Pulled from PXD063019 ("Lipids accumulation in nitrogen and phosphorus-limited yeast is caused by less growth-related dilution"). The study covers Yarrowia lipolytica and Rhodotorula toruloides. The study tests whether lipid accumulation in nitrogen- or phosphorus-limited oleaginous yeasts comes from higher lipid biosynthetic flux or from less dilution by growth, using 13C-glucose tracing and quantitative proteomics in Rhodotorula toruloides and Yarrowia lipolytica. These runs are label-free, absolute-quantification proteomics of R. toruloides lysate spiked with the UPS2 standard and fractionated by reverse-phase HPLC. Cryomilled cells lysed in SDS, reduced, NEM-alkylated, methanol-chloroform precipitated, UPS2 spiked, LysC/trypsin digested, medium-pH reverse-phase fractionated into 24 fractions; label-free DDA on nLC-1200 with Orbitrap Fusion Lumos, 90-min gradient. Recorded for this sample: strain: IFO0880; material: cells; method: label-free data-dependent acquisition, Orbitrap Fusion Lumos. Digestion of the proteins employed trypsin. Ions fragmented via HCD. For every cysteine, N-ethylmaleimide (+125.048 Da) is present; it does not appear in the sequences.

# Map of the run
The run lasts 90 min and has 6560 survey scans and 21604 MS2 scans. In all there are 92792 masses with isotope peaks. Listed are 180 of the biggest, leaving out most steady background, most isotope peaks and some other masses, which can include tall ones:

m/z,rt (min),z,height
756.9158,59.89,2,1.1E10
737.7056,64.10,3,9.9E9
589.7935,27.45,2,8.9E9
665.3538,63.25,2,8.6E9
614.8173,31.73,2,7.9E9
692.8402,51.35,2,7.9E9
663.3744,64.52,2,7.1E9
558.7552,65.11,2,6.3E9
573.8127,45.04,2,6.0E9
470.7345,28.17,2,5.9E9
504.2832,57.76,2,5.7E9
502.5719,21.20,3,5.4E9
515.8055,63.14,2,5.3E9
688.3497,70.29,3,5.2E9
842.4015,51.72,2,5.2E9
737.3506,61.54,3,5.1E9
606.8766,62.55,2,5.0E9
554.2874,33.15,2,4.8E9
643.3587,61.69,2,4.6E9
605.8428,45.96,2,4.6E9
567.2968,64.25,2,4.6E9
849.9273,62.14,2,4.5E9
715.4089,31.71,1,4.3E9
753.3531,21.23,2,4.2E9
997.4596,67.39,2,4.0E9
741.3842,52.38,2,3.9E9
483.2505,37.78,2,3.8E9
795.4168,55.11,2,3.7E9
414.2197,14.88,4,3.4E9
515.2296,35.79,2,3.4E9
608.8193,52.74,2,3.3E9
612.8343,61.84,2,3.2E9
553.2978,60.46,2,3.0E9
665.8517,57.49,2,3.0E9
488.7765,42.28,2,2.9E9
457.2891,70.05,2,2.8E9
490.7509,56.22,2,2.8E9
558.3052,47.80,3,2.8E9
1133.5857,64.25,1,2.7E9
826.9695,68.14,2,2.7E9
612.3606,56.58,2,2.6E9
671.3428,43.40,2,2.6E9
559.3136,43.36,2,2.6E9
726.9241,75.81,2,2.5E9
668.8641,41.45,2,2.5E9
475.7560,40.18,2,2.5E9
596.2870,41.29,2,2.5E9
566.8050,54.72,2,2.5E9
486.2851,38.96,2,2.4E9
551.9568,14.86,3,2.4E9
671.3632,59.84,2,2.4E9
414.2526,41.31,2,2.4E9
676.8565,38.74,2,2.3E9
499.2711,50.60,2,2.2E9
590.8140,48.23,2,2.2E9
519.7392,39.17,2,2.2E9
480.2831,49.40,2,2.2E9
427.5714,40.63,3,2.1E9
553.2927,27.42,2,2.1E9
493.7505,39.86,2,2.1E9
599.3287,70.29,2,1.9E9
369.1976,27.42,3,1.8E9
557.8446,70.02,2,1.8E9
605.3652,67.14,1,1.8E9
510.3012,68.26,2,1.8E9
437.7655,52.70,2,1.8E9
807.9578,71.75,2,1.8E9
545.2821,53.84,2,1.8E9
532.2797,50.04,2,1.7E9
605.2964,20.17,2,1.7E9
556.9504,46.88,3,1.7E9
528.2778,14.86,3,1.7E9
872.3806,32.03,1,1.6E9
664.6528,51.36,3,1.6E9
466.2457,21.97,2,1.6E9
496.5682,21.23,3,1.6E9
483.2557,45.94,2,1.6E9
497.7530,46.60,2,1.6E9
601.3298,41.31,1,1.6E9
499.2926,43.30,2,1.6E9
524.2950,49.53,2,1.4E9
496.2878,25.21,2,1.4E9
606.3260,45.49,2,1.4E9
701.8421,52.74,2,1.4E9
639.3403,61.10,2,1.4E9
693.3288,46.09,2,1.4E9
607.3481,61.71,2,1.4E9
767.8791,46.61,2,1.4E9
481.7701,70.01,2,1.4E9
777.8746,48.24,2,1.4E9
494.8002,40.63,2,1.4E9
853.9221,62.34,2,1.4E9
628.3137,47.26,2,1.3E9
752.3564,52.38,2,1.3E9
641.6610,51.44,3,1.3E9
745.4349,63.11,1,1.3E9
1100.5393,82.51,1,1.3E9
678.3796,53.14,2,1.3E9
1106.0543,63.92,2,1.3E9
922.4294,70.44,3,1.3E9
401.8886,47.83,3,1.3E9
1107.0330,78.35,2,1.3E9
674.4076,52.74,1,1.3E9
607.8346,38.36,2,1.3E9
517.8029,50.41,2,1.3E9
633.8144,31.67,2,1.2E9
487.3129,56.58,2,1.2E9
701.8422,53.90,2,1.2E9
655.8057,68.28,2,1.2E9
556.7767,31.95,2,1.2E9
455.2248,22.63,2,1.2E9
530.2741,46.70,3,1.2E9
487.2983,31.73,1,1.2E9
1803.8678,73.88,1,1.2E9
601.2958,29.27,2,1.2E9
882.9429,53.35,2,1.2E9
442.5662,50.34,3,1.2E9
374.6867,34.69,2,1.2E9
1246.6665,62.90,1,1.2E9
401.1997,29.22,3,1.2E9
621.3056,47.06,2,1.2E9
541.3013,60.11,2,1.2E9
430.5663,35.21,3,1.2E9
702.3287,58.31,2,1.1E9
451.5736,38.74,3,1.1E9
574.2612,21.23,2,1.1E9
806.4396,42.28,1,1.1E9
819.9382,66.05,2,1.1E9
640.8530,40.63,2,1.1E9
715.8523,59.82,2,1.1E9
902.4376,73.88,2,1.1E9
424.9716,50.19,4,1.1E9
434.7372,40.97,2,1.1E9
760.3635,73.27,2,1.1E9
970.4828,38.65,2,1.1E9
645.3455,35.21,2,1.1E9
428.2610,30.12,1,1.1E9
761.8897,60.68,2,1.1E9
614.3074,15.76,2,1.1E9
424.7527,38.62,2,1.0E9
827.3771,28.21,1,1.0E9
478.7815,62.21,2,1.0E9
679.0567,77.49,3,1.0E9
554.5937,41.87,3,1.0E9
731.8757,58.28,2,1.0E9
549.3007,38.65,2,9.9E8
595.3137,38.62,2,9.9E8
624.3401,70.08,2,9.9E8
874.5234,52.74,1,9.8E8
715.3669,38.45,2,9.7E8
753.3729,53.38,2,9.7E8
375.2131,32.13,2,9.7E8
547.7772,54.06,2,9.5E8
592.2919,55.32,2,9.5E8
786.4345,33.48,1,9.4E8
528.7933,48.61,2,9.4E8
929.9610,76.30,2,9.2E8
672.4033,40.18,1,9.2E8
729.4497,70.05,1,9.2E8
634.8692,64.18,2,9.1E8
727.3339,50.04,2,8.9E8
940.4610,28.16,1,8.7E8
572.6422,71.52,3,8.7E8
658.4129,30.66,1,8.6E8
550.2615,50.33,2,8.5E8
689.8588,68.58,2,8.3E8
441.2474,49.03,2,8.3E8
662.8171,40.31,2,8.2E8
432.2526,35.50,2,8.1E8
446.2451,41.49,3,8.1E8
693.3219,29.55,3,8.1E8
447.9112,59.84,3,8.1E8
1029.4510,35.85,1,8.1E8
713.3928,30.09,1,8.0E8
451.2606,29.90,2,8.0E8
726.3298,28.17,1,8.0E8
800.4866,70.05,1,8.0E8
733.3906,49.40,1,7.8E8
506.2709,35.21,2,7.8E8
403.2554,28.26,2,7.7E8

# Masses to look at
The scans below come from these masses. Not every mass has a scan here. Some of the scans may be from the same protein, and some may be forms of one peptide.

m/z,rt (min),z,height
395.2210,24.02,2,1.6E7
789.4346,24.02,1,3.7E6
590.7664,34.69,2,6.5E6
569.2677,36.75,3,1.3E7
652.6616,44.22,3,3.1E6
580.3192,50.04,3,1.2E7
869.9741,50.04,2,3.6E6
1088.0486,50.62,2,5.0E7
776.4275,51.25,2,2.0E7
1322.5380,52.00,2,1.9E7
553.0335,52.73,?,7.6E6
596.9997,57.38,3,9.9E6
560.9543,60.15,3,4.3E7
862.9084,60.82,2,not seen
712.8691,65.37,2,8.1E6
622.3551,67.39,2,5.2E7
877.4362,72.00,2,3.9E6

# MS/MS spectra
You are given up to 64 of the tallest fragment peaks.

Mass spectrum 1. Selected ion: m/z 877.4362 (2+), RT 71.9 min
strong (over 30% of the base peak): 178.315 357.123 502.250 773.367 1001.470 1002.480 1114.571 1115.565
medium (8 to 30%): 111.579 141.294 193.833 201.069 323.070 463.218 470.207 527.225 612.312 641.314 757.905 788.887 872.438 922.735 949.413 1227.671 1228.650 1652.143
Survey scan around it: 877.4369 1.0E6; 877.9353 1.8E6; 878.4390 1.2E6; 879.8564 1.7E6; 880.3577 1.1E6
Best match: AVCQILEVN[+0.9840]GVPEEK
Match confidence: 0.85
From: Monothiol glutaredoxin-5, mitochondrial (RHTO0S_01e17348g, A0A061ALL5)
Peak identities:
m/z 357.12: int. CQ
m/z 470.21: int. CQI
m/z 502.25: y4
m/z 527.23: b4
m/z 641.31: y6-NH3
m/z 773.37: y7
m/z 872.44: y8
m/z 1001.47: y9
m/z 1002.48: y9 13C
m/z 1114.57: y10

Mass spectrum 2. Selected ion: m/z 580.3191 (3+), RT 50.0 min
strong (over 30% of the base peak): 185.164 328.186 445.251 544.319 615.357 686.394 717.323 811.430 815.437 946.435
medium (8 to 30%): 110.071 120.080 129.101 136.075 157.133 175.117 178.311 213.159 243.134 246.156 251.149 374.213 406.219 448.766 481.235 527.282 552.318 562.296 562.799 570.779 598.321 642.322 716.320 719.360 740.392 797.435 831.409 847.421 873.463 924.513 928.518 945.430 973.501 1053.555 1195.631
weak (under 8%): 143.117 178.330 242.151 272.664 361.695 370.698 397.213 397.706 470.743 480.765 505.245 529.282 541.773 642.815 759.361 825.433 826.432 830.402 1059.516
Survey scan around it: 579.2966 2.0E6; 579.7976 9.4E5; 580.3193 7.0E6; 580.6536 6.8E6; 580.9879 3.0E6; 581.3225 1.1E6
Best match: KPTPSTQAIEAAVAQAR
Match confidence: 0.99
From: ATP-dependent DNA helicase II subunit 2 (KU80, A0A059XCF6)
Peak identities:
m/z 175.12: y1
m/z 242.15: int. AAV
m/z 243.13: int. IE
m/z 246.16: y2
m/z 272.66: y5^2+
m/z 361.70: b7-H2O^2+
m/z 370.70: b7^2+
m/z 374.21: y3
m/z 397.21: b8-H2O^2+
m/z 397.71: b8-NH3^2+
m/z 406.22: b8^2+
m/z 445.25: y4
m/z 527.28: b10^2+
m/z 544.32: y5
m/z 562.80: b11^2+
m/z 598.32: b12^2+
m/z 615.36: y6
m/z 686.39: y7
m/z 740.39: b7
m/z 811.43: b8
m/z 815.44: y8
m/z 924.51: b9
m/z 928.52: y9
m/z 1053.56: b10
m/z 1195.63: b12

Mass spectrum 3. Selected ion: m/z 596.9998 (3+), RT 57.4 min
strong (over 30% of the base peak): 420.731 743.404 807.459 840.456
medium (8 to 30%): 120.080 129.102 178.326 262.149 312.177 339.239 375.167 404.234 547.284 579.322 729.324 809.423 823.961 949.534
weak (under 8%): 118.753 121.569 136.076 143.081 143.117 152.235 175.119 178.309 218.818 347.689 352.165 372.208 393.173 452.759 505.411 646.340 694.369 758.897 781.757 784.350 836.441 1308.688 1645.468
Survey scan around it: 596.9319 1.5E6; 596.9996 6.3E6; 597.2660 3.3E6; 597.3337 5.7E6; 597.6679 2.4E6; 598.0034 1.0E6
Best match: AAPLKPEELPPVGIDSR
Match confidence: 0.99
From: Glycosyl transferase CAP10 domain-containing protein (AAT19DRAFT_10371, A0A2T0A0K5)
Peak identities:
m/z 143.08: b2
m/z 175.12: y1
m/z 262.15: y2
m/z 339.24: int. PLK
m/z 372.21: y7^2+
m/z 420.73: y8^2+
m/z 547.28: y5
m/z 646.34: y6
m/z 743.40: y7
m/z 823.96: y15^2+
m/z 836.44: b8
m/z 840.46: y8
m/z 949.53: b9
m/z 1308.69: y12

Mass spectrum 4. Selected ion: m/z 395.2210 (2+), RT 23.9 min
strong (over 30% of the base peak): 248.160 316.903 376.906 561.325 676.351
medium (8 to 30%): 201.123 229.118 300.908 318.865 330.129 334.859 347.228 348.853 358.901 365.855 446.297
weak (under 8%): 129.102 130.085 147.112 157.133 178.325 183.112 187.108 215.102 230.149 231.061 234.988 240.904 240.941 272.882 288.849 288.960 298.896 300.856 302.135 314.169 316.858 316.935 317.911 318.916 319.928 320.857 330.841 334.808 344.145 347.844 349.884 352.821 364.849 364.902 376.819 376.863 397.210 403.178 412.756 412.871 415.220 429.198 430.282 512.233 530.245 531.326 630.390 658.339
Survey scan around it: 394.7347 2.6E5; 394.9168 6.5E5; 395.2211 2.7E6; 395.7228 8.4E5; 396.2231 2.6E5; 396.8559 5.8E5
Best match: IDDVVTK
Match confidence: 0.90
Close rivals: LDDVVTK, 0.05
The sequence fits with Ile and with Leu.
From: Monothiol glutaredoxin-5, mitochondrial (RHTO0S_01e17348g, A0A061ALL5)
Peak identities for the leading candidate:
m/z 129.10: y1-H2O
m/z 130.09: y1-NH3
m/z 147.11: y1
m/z 201.12: a2
m/z 229.12: b2
m/z 230.15: y2-H2O
m/z 248.16: y2
m/z 314.17: int. DVV
m/z 330.13: int. DDV
m/z 344.15: b3
m/z 347.23: y3
m/z 415.22: int. DVVT
m/z 429.20: int. DDVV
m/z 446.30: y4
m/z 561.33: y5
m/z 658.34: y6-H2O
m/z 676.35: y6

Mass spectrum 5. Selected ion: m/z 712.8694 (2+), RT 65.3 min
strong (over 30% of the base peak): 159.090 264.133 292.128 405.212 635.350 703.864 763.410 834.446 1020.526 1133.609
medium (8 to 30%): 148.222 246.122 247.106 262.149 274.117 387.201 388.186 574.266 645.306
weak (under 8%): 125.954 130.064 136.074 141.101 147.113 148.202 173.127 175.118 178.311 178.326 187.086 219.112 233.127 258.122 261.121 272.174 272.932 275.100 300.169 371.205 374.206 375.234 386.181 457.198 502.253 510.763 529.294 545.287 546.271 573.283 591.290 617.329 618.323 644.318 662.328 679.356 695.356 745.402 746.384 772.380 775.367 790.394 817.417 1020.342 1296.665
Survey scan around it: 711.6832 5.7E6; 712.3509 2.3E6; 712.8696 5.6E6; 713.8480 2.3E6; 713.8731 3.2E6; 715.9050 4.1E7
Best match: QYLWAQPYISR
Match confidence: 0.99
From: BY PROTMAP: gi|647398612|emb|CDR42669.1| RHTO0S07e02762g2_1 [Rhodosporidium toruloides] (FGENESH: predicted gene_7.59, A0A0K3CFU7)
Peak identities:
m/z 136.07: imm(Y)
m/z 159.09: imm(W)
m/z 175.12: y1
m/z 233.13: int. PY-CO
m/z 258.12: int. WA
m/z 261.12: int. PY
m/z 262.15: y2
m/z 264.13: a2
m/z 272.17: int. LW-CO
m/z 274.12: b2-H2O
m/z 275.10: b2-NH3
m/z 292.13: b2
m/z 300.17: int. LW
m/z 371.21: int. LWA
m/z 374.21: int. PYI
m/z 375.23: y3
m/z 386.18: int. WAQ
m/z 387.20: b3-H2O
m/z 388.19: b3-NH3
m/z 405.21: b3
m/z 502.25: y8-NH3^2+
m/z 510.76: y8^2+
m/z 573.28: b4-H2O
m/z 574.27: b4-NH3
m/z 591.29: b4
m/z 617.33: y5-H2O
m/z 618.32: y5-NH3
m/z 635.35: y5
m/z 644.32: b5-H2O
m/z 645.31: b5-NH3
m/z 662.33: b5
m/z 703.86: p-H2O^2+
m/z 745.40: y6-H2O
m/z 746.38: y6-NH3
m/z 763.41: y6
m/z 772.38: b6-H2O
m/z 790.39: b6
m/z 817.42: y7-NH3
m/z 834.45: y7
m/z 1020.53: y8
m/z 1133.61: y9
m/z 1296.67: y10

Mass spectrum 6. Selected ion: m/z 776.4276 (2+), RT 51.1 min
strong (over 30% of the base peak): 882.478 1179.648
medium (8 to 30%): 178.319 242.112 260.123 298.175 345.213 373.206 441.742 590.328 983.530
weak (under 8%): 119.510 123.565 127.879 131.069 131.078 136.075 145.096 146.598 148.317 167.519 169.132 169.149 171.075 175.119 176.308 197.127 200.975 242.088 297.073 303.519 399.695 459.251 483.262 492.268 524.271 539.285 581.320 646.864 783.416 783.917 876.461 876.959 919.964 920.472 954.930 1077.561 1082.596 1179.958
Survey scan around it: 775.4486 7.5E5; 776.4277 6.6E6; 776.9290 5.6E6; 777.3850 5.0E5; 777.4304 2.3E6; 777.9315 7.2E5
Best match: TSAIPVTPPNQSLAR
Match confidence: 0.90
From: Uncharacterized protein (FGENESH: predicted gene_2.486, A0A0K3CE51)
Peak identities:
m/z 169.13: int. PV-CO
m/z 171.08: b2-H2O
m/z 175.12: y1
m/z 197.13: int. PV
m/z 242.11: b3-H2O
m/z 260.12: b3
m/z 298.18: int. PVT
m/z 345.21: a4
m/z 373.21: b4
m/z 441.74: y8^2+
m/z 483.26: y9-H2O^2+
m/z 492.27: y9^2+
m/z 581.32: y11-H2O^2+
m/z 590.33: y11^2+
m/z 646.86: y12^2+
m/z 882.48: y8
m/z 983.53: y9
m/z 1082.60: y10
m/z 1179.65: y11

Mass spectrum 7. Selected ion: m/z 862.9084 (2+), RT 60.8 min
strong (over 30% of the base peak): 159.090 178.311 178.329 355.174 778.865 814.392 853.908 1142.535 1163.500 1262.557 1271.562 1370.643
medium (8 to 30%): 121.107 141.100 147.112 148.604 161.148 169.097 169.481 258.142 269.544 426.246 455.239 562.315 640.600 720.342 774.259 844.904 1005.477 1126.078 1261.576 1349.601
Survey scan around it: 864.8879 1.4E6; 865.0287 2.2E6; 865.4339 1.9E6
Best match: not identified

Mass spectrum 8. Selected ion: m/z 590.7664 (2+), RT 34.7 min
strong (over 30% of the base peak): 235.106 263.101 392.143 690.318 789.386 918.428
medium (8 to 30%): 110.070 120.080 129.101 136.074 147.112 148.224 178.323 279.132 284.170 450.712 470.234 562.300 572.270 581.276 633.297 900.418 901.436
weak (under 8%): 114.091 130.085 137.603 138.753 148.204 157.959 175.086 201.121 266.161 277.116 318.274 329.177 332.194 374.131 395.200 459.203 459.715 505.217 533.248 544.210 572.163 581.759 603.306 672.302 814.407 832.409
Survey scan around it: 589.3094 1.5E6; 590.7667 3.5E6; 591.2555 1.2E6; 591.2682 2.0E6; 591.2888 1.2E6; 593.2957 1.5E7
Best match: DFEVGYGEHK
Match confidence: 0.99
From: ATP-dependent DNA helicase II subunit 2 (KU80, A0A059XCF6)
Peak identities:
m/z 110.07: imm(H)
m/z 120.08: imm(F)
m/z 129.10: y1-H2O
m/z 130.09: y1-NH3
m/z 136.07: imm(Y)
m/z 147.11: y1
m/z 235.11: a2
m/z 263.10: b2
m/z 266.16: y2-H2O
m/z 277.12: int. FE
m/z 284.17: y2
m/z 374.13: b3-H2O
m/z 392.14: b3
m/z 395.20: y7^2+
m/z 450.71: y8-H2O^2+
m/z 459.72: y8^2+
m/z 470.23: y4
m/z 533.25: y9^2+
m/z 581.76: p-H2O^2+
m/z 633.30: y5
m/z 672.30: y6-H2O
m/z 690.32: y6
m/z 789.39: y7
m/z 900.42: y8-H2O
m/z 918.43: y8

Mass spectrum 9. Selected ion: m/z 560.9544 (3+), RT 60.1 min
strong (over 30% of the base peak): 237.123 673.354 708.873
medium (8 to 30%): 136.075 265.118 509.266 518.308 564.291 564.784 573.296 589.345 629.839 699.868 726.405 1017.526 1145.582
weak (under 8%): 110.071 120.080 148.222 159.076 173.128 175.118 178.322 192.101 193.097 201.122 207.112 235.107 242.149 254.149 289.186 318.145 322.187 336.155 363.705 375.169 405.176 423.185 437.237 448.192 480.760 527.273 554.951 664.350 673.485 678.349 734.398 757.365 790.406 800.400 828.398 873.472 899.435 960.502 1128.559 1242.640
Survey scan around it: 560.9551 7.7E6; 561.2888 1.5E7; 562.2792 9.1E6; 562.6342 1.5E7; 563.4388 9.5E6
Best match: TYASIQGSFHAPVFR
Match confidence: 0.99
From: ATP-dependent RNA helicase (FGENESH: predicted gene_10.327, A0A0K3CIY5)
Peak identities:
m/z 110.07: imm(H)
m/z 120.08: imm(F)
m/z 136.08: imm(Y)
m/z 159.08: int. AS
m/z 173.13: int. SI-CO
m/z 175.12: y1
m/z 201.12: int. SI
m/z 207.11: int. YA-CO
m/z 235.11: int. YA
m/z 237.12: a2
m/z 242.15: int. IQ
m/z 265.12: b2
m/z 318.15: b3-H2O
m/z 322.19: y2
m/z 336.16: b3
m/z 363.71: y6^2+
m/z 405.18: b4-H2O
m/z 423.19: b4
m/z 437.24: y7^2+
m/z 480.76: y8^2+
m/z 509.27: y9^2+
m/z 518.31: y4
m/z 527.27: y14^3+
m/z 554.95: p-H2O^3+
m/z 564.29: y10-H2O^2+
m/z 564.78: y10-NH3^2+
m/z 573.30: y10^2+
m/z 589.35: y5
m/z 629.84: y11^2+
m/z 664.35: y12-H2O^2+
m/z 673.35: y12^2+
m/z 699.87: y13-H2O^2+
m/z 708.87: y13^2+
m/z 726.41: y6
m/z 790.41: y14^2+
m/z 873.47: y7
m/z 960.50: y8
m/z 1017.53: y9
m/z 1128.56: y10-NH3
m/z 1145.58: y10

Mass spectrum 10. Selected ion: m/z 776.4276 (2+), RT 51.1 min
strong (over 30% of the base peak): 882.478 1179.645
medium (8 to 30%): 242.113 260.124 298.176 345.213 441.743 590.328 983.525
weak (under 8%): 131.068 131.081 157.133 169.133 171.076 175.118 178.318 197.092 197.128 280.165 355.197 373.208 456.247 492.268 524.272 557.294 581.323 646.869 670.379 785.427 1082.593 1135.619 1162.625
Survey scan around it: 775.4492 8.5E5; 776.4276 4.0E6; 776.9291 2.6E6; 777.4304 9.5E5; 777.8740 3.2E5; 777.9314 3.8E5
Same precursor as scan 6 and at about the same time. Recurring here: that scan's y8, y8^2+, y9, y9^2+, y10, y11, y11^2+ and y12^2+.
Best match: TSAIPVTPPNQSLAR
Match confidence: 0.99
From: Uncharacterized protein (FGENESH: predicted gene_2.486, A0A0K3CE51)
Peak identities:
m/z 169.13: int. PV-CO
m/z 171.08: b2-H2O
m/z 175.12: y1
m/z 197.13: int. PV
m/z 242.11: b3-H2O
m/z 260.12: b3
m/z 280.17: int. PVT-H2O
m/z 298.18: int. PVT
m/z 345.21: a4
m/z 355.20: b4-H2O
m/z 373.21: b4
m/z 441.74: y8^2+
m/z 492.27: y9^2+
m/z 581.32: y11-H2O^2+
m/z 590.33: y11^2+
m/z 646.87: y12^2+
m/z 670.38: b7
m/z 785.43: y7
m/z 882.48: y8
m/z 983.53: y9
m/z 1082.59: y10
m/z 1162.63: y11-NH3
m/z 1179.65: y11

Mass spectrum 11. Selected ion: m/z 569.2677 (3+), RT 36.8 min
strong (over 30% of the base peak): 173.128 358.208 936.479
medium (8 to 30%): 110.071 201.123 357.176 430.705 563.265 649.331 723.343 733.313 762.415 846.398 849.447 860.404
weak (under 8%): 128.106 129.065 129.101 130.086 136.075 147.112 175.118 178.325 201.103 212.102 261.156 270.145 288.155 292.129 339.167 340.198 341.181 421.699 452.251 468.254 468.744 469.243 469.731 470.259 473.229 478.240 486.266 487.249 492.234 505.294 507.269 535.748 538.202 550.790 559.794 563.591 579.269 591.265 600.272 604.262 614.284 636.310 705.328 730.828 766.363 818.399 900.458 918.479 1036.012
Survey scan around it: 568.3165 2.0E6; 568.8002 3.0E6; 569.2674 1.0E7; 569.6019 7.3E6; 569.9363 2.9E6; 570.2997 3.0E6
Best match: RMANMELHSEGFGAR
Match confidence: 0.99
From: BY PROTMAP: gi|342321531|gb|EGU13464.1| ATP-dependent RNA helicase DBP8 [Rhodotorula glutinis ATCC 204091] (FGENESH: predicted gene_8.305, A0A0K3CFT9)
Peak identities:
m/z 110.07: imm(H)
m/z 175.12: y1
m/z 421.70: y8-H2O^2+
m/z 430.71: y8^2+
m/z 473.23: b4
m/z 478.24: y9-H2O^2+
m/z 487.25: y9^2+
m/z 492.23: b8^2+
m/z 507.27: y5
m/z 535.75: b9^2+
m/z 563.27: p-H2O^3+
m/z 563.59: p-NH3^3+
m/z 591.27: b10-H2O^2+
m/z 600.27: b10^2+
m/z 636.31: y6
m/z 705.33: y7-H2O
m/z 723.34: y7
m/z 730.83: b13^2+
m/z 733.31: b6
m/z 818.40: a7
m/z 846.40: b7
m/z 860.40: y8

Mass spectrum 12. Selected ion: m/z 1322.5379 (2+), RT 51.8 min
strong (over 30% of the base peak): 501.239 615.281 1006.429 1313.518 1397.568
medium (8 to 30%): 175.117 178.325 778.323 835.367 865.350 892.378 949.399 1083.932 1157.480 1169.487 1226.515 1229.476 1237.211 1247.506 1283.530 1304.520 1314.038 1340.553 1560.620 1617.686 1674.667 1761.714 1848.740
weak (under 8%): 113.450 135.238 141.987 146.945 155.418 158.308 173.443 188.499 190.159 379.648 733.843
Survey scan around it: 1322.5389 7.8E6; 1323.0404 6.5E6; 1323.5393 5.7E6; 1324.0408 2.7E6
Best match: GEGSFGGGFSSGGYGGGGYGGGGYNPNDR
Match confidence: 0.99
From: ATP-dependent RNA helicase (FGENESH: predicted gene_10.327, A0A0K3CIY5)
Peak identities:
m/z 175.12: y1
m/z 501.24: y4
m/z 615.28: y5
m/z 778.32: b9-H2O
m/z 835.37: y7
m/z 865.35: b10-H2O
m/z 892.38: y8
m/z 949.40: y9
m/z 1006.43: y10
m/z 1083.93: y24^2+
m/z 1157.48: y25^2+
m/z 1169.49: y11
m/z 1226.52: y12
m/z 1229.48: b14-H2O
m/z 1247.51: b14
m/z 1283.53: y13
m/z 1304.52: b15
m/z 1313.52: p-H2O^2+
m/z 1314.04: p-NH3^2+
m/z 1340.55: y14
m/z 1397.57: y15
m/z 1560.62: y16
m/z 1617.69: y17
m/z 1674.67: y18
m/z 1761.71: y19
m/z 1848.74: y20

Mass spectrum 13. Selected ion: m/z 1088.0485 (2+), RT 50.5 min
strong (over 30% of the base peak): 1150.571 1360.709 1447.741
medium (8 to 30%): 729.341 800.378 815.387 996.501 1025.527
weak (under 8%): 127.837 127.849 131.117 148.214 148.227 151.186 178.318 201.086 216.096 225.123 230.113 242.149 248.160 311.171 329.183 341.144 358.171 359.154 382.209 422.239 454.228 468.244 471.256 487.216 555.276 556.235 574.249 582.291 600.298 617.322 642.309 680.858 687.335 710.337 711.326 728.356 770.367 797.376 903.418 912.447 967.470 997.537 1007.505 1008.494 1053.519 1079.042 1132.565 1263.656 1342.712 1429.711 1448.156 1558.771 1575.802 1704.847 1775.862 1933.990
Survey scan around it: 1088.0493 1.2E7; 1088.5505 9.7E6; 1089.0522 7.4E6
Best match: LQSAAEQSPLPGPVASSSGYTK
Match confidence: 0.99
From: Uncharacterized protein (FGENESH: predicted gene_2.486, A0A0K3CE51)
Peak identities:
m/z 201.09: int. AE
m/z 216.10: int. QS
m/z 225.12: b2-NH3
m/z 230.11: int. SAA
m/z 242.15: b2
m/z 248.16: y2
m/z 311.17: b3-H2O
m/z 329.18: b3
m/z 358.17: int. QSAA
m/z 359.15: int. SAAE
m/z 382.21: b4-H2O
m/z 422.24: int. PGPVA
m/z 454.23: b5-NH3
m/z 468.24: y4
m/z 471.26: b5
m/z 555.28: y5
m/z 582.29: b6-H2O
m/z 600.30: b6
m/z 642.31: y6
m/z 680.86: y14^2+
m/z 711.33: b7-NH3
m/z 728.36: b7
m/z 729.34: y7
m/z 797.38: b8-H2O
m/z 800.38: y8
m/z 815.39: b8
m/z 912.45: b9
m/z 967.47: y20^2+
m/z 996.50: y10
m/z 1007.51: b10-H2O
m/z 1008.49: b10-NH3
m/z 1025.53: b10
m/z 1053.52: y11
m/z 1079.04: p-H2O^2+
m/z 1132.57: y12-H2O
m/z 1150.57: y12
m/z 1263.66: y13
m/z 1360.71: y14
m/z 1447.74: y15
m/z 1558.77: y16-NH3
m/z 1575.80: y16
m/z 1704.85: y17

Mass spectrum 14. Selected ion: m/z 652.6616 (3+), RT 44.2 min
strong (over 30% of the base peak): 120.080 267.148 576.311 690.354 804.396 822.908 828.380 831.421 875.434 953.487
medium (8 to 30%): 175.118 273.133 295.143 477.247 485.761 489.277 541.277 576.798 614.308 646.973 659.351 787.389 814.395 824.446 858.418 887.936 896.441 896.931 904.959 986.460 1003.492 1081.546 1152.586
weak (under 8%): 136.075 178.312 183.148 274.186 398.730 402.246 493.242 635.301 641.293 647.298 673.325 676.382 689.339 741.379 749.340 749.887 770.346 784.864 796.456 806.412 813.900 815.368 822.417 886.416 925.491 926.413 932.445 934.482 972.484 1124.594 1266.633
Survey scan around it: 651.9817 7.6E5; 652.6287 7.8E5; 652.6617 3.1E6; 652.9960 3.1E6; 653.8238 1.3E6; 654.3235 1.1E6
Best match: FFYRPIEQANNSSQVR
Match confidence: 0.99
From: ATP-dependent DNA helicase II subunit 2 (KU80, A0A059XCF6)
Peak identities:
m/z 120.08: imm(F)
m/z 136.08: imm(Y)
m/z 175.12: y1
m/z 267.15: a2
m/z 274.19: y2
m/z 295.14: b2
m/z 402.25: y3
m/z 477.25: b7^2+
m/z 489.28: y4
m/z 493.24: y9-H2O^2+
m/z 541.28: b8^2+
m/z 576.31: y5
m/z 576.80: b9^2+
m/z 614.31: b4
m/z 673.33: y6-NH3
m/z 690.35: y6
m/z 741.38: y13-NH3^2+
m/z 749.89: y13^2+
m/z 804.40: y7
m/z 822.42: y14-H2O^2+
m/z 822.91: y14-NH3^2+
m/z 824.45: b6
m/z 831.42: y14^2+
m/z 875.43: y8
m/z 896.44: y15-NH3^2+
m/z 904.96: y15^2+
m/z 925.49: a7
m/z 953.49: b7
m/z 986.46: y9-NH3
m/z 1003.49: y9
m/z 1081.55: b8
m/z 1124.59: a9
m/z 1152.59: b9
m/z 1266.63: b10

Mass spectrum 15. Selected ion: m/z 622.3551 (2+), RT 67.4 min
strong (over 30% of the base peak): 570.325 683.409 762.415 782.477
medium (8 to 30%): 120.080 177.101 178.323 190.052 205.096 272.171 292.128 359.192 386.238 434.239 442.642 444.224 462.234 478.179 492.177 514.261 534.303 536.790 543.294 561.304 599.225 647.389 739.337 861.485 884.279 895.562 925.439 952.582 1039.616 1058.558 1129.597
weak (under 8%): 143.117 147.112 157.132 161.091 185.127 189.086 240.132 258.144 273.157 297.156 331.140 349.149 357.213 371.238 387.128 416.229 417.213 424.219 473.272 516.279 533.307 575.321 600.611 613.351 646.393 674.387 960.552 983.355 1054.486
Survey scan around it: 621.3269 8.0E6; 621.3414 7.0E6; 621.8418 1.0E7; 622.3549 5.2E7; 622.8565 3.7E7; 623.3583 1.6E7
Best match: GFSGLVLPSPAAK
Match confidence: 0.99
From: Chromatin-remodeling ATPase INO80 (FGENESH: predicted gene_5.318, A0A0K3CEC2)
Peak identities:
m/z 120.08: imm(F)
m/z 147.11: y1
m/z 177.10: a2
m/z 205.10: b2
m/z 240.13: int. PAA
m/z 258.14: int. SGL
m/z 292.13: b3
m/z 331.14: b4-H2O
m/z 349.15: b4
m/z 357.21: int. SGLV
m/z 386.24: y4
m/z 424.22: int. PSPAA
m/z 434.24: a5
m/z 444.22: b5-H2O
m/z 462.23: b5
m/z 473.27: y5
m/z 533.31: a6
m/z 543.29: b6-H2O
m/z 561.30: b6
m/z 570.33: y6
m/z 613.35: p-H2O^2+
m/z 646.39: a7
m/z 674.39: b7
m/z 683.41: y7
m/z 782.48: y8
m/z 895.56: y9
m/z 952.58: y10
m/z 1039.62: y11

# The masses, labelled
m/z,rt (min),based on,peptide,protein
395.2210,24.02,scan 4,IDDVVTK,"Monothiol glutaredoxin-5, mitochondrial (A0A061ALL5)"
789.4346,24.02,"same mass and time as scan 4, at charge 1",IDDVVTK,"Monothiol glutaredoxin-5, mitochondrial (A0A061ALL5)"
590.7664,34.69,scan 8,DFEVGYGEHK,KU80
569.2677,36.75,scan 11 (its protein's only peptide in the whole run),RMANMELHSEGFGAR,BY PROTMAP: gi|342321531|gb|EGU13464.1| ATP-dependent RNA helicase DBP8 [Rhodotorula glutinis ATCC 204091] (A0A0K3CFT9) (rests on one peptide)
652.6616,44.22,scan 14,FFYRPIEQANNSSQVR,KU80
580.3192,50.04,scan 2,KPTPSTQAIEAAVAQAR,KU80
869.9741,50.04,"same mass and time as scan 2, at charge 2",KPTPSTQAIEAAVAQAR,KU80
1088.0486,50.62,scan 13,LQSAAEQSPLPGPVASSSGYTK,Uncharacterized protein (A0A0K3CE51)
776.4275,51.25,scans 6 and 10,TSAIPVTPPNQSLAR,Uncharacterized protein (A0A0K3CE51)
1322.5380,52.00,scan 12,GEGSFGGGFSSGGYGGGGYGGGGYNPNDR,ATP-dependent RNA helicase (A0A0K3CIY5)
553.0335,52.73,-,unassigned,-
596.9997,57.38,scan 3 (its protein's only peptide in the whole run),AAPLKPEELPPVGIDSR,Glycosyl transferase CAP10 domain-containing protein (A0A2T0A0K5) (rests on one peptide)
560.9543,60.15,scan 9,TYASIQGSFHAPVFR,ATP-dependent RNA helicase (A0A0K3CIY5)
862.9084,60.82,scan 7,unassigned,-
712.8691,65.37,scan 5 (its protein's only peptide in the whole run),QYLWAQPYISR,BY PROTMAP: gi|647398612|emb|CDR42669.1| RHTO0S07e02762g2_1 [Rhodosporidium toruloides] (A0A0K3CFU7) (rests on one peptide)
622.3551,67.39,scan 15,GFSGLVLPSPAAK,Chromatin-remodeling ATPase INO80 (A0A0K3CEC2)
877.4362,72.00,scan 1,AVCQILEVN[+0.9840]GVPEEK,"Monothiol glutaredoxin-5, mitochondrial (A0A061ALL5)"

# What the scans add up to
- Scans 1 and 4: 2 peptides of Monothiol glutaredoxin-5, mitochondrial (RHTO0S_01e17348g, A0A061ALL5). These scans cover residues 51-57 and 78-92 of its 164 residues.
- Scans 2, 8 and 14: 3 peptides of ATP-dependent DNA helicase II subunit 2 (KU80, A0A059XCF6). These scans cover residues 24-33, 397-412 and 820-836 of its 922 residues.
- Scans 6, 10 and 13: 2 peptides of Uncharacterized protein (FGENESH: predicted gene_2.486, A0A0K3CE51). These scans cover residues 108-129 and 1214-1228 of its 1763 residues.
- Scans 9 and 12: 2 peptides of ATP-dependent RNA helicase (FGENESH: predicted gene_10.327, A0A0K3CIY5). These scans cover residues 83-97 and 691-719 of its 756 residues.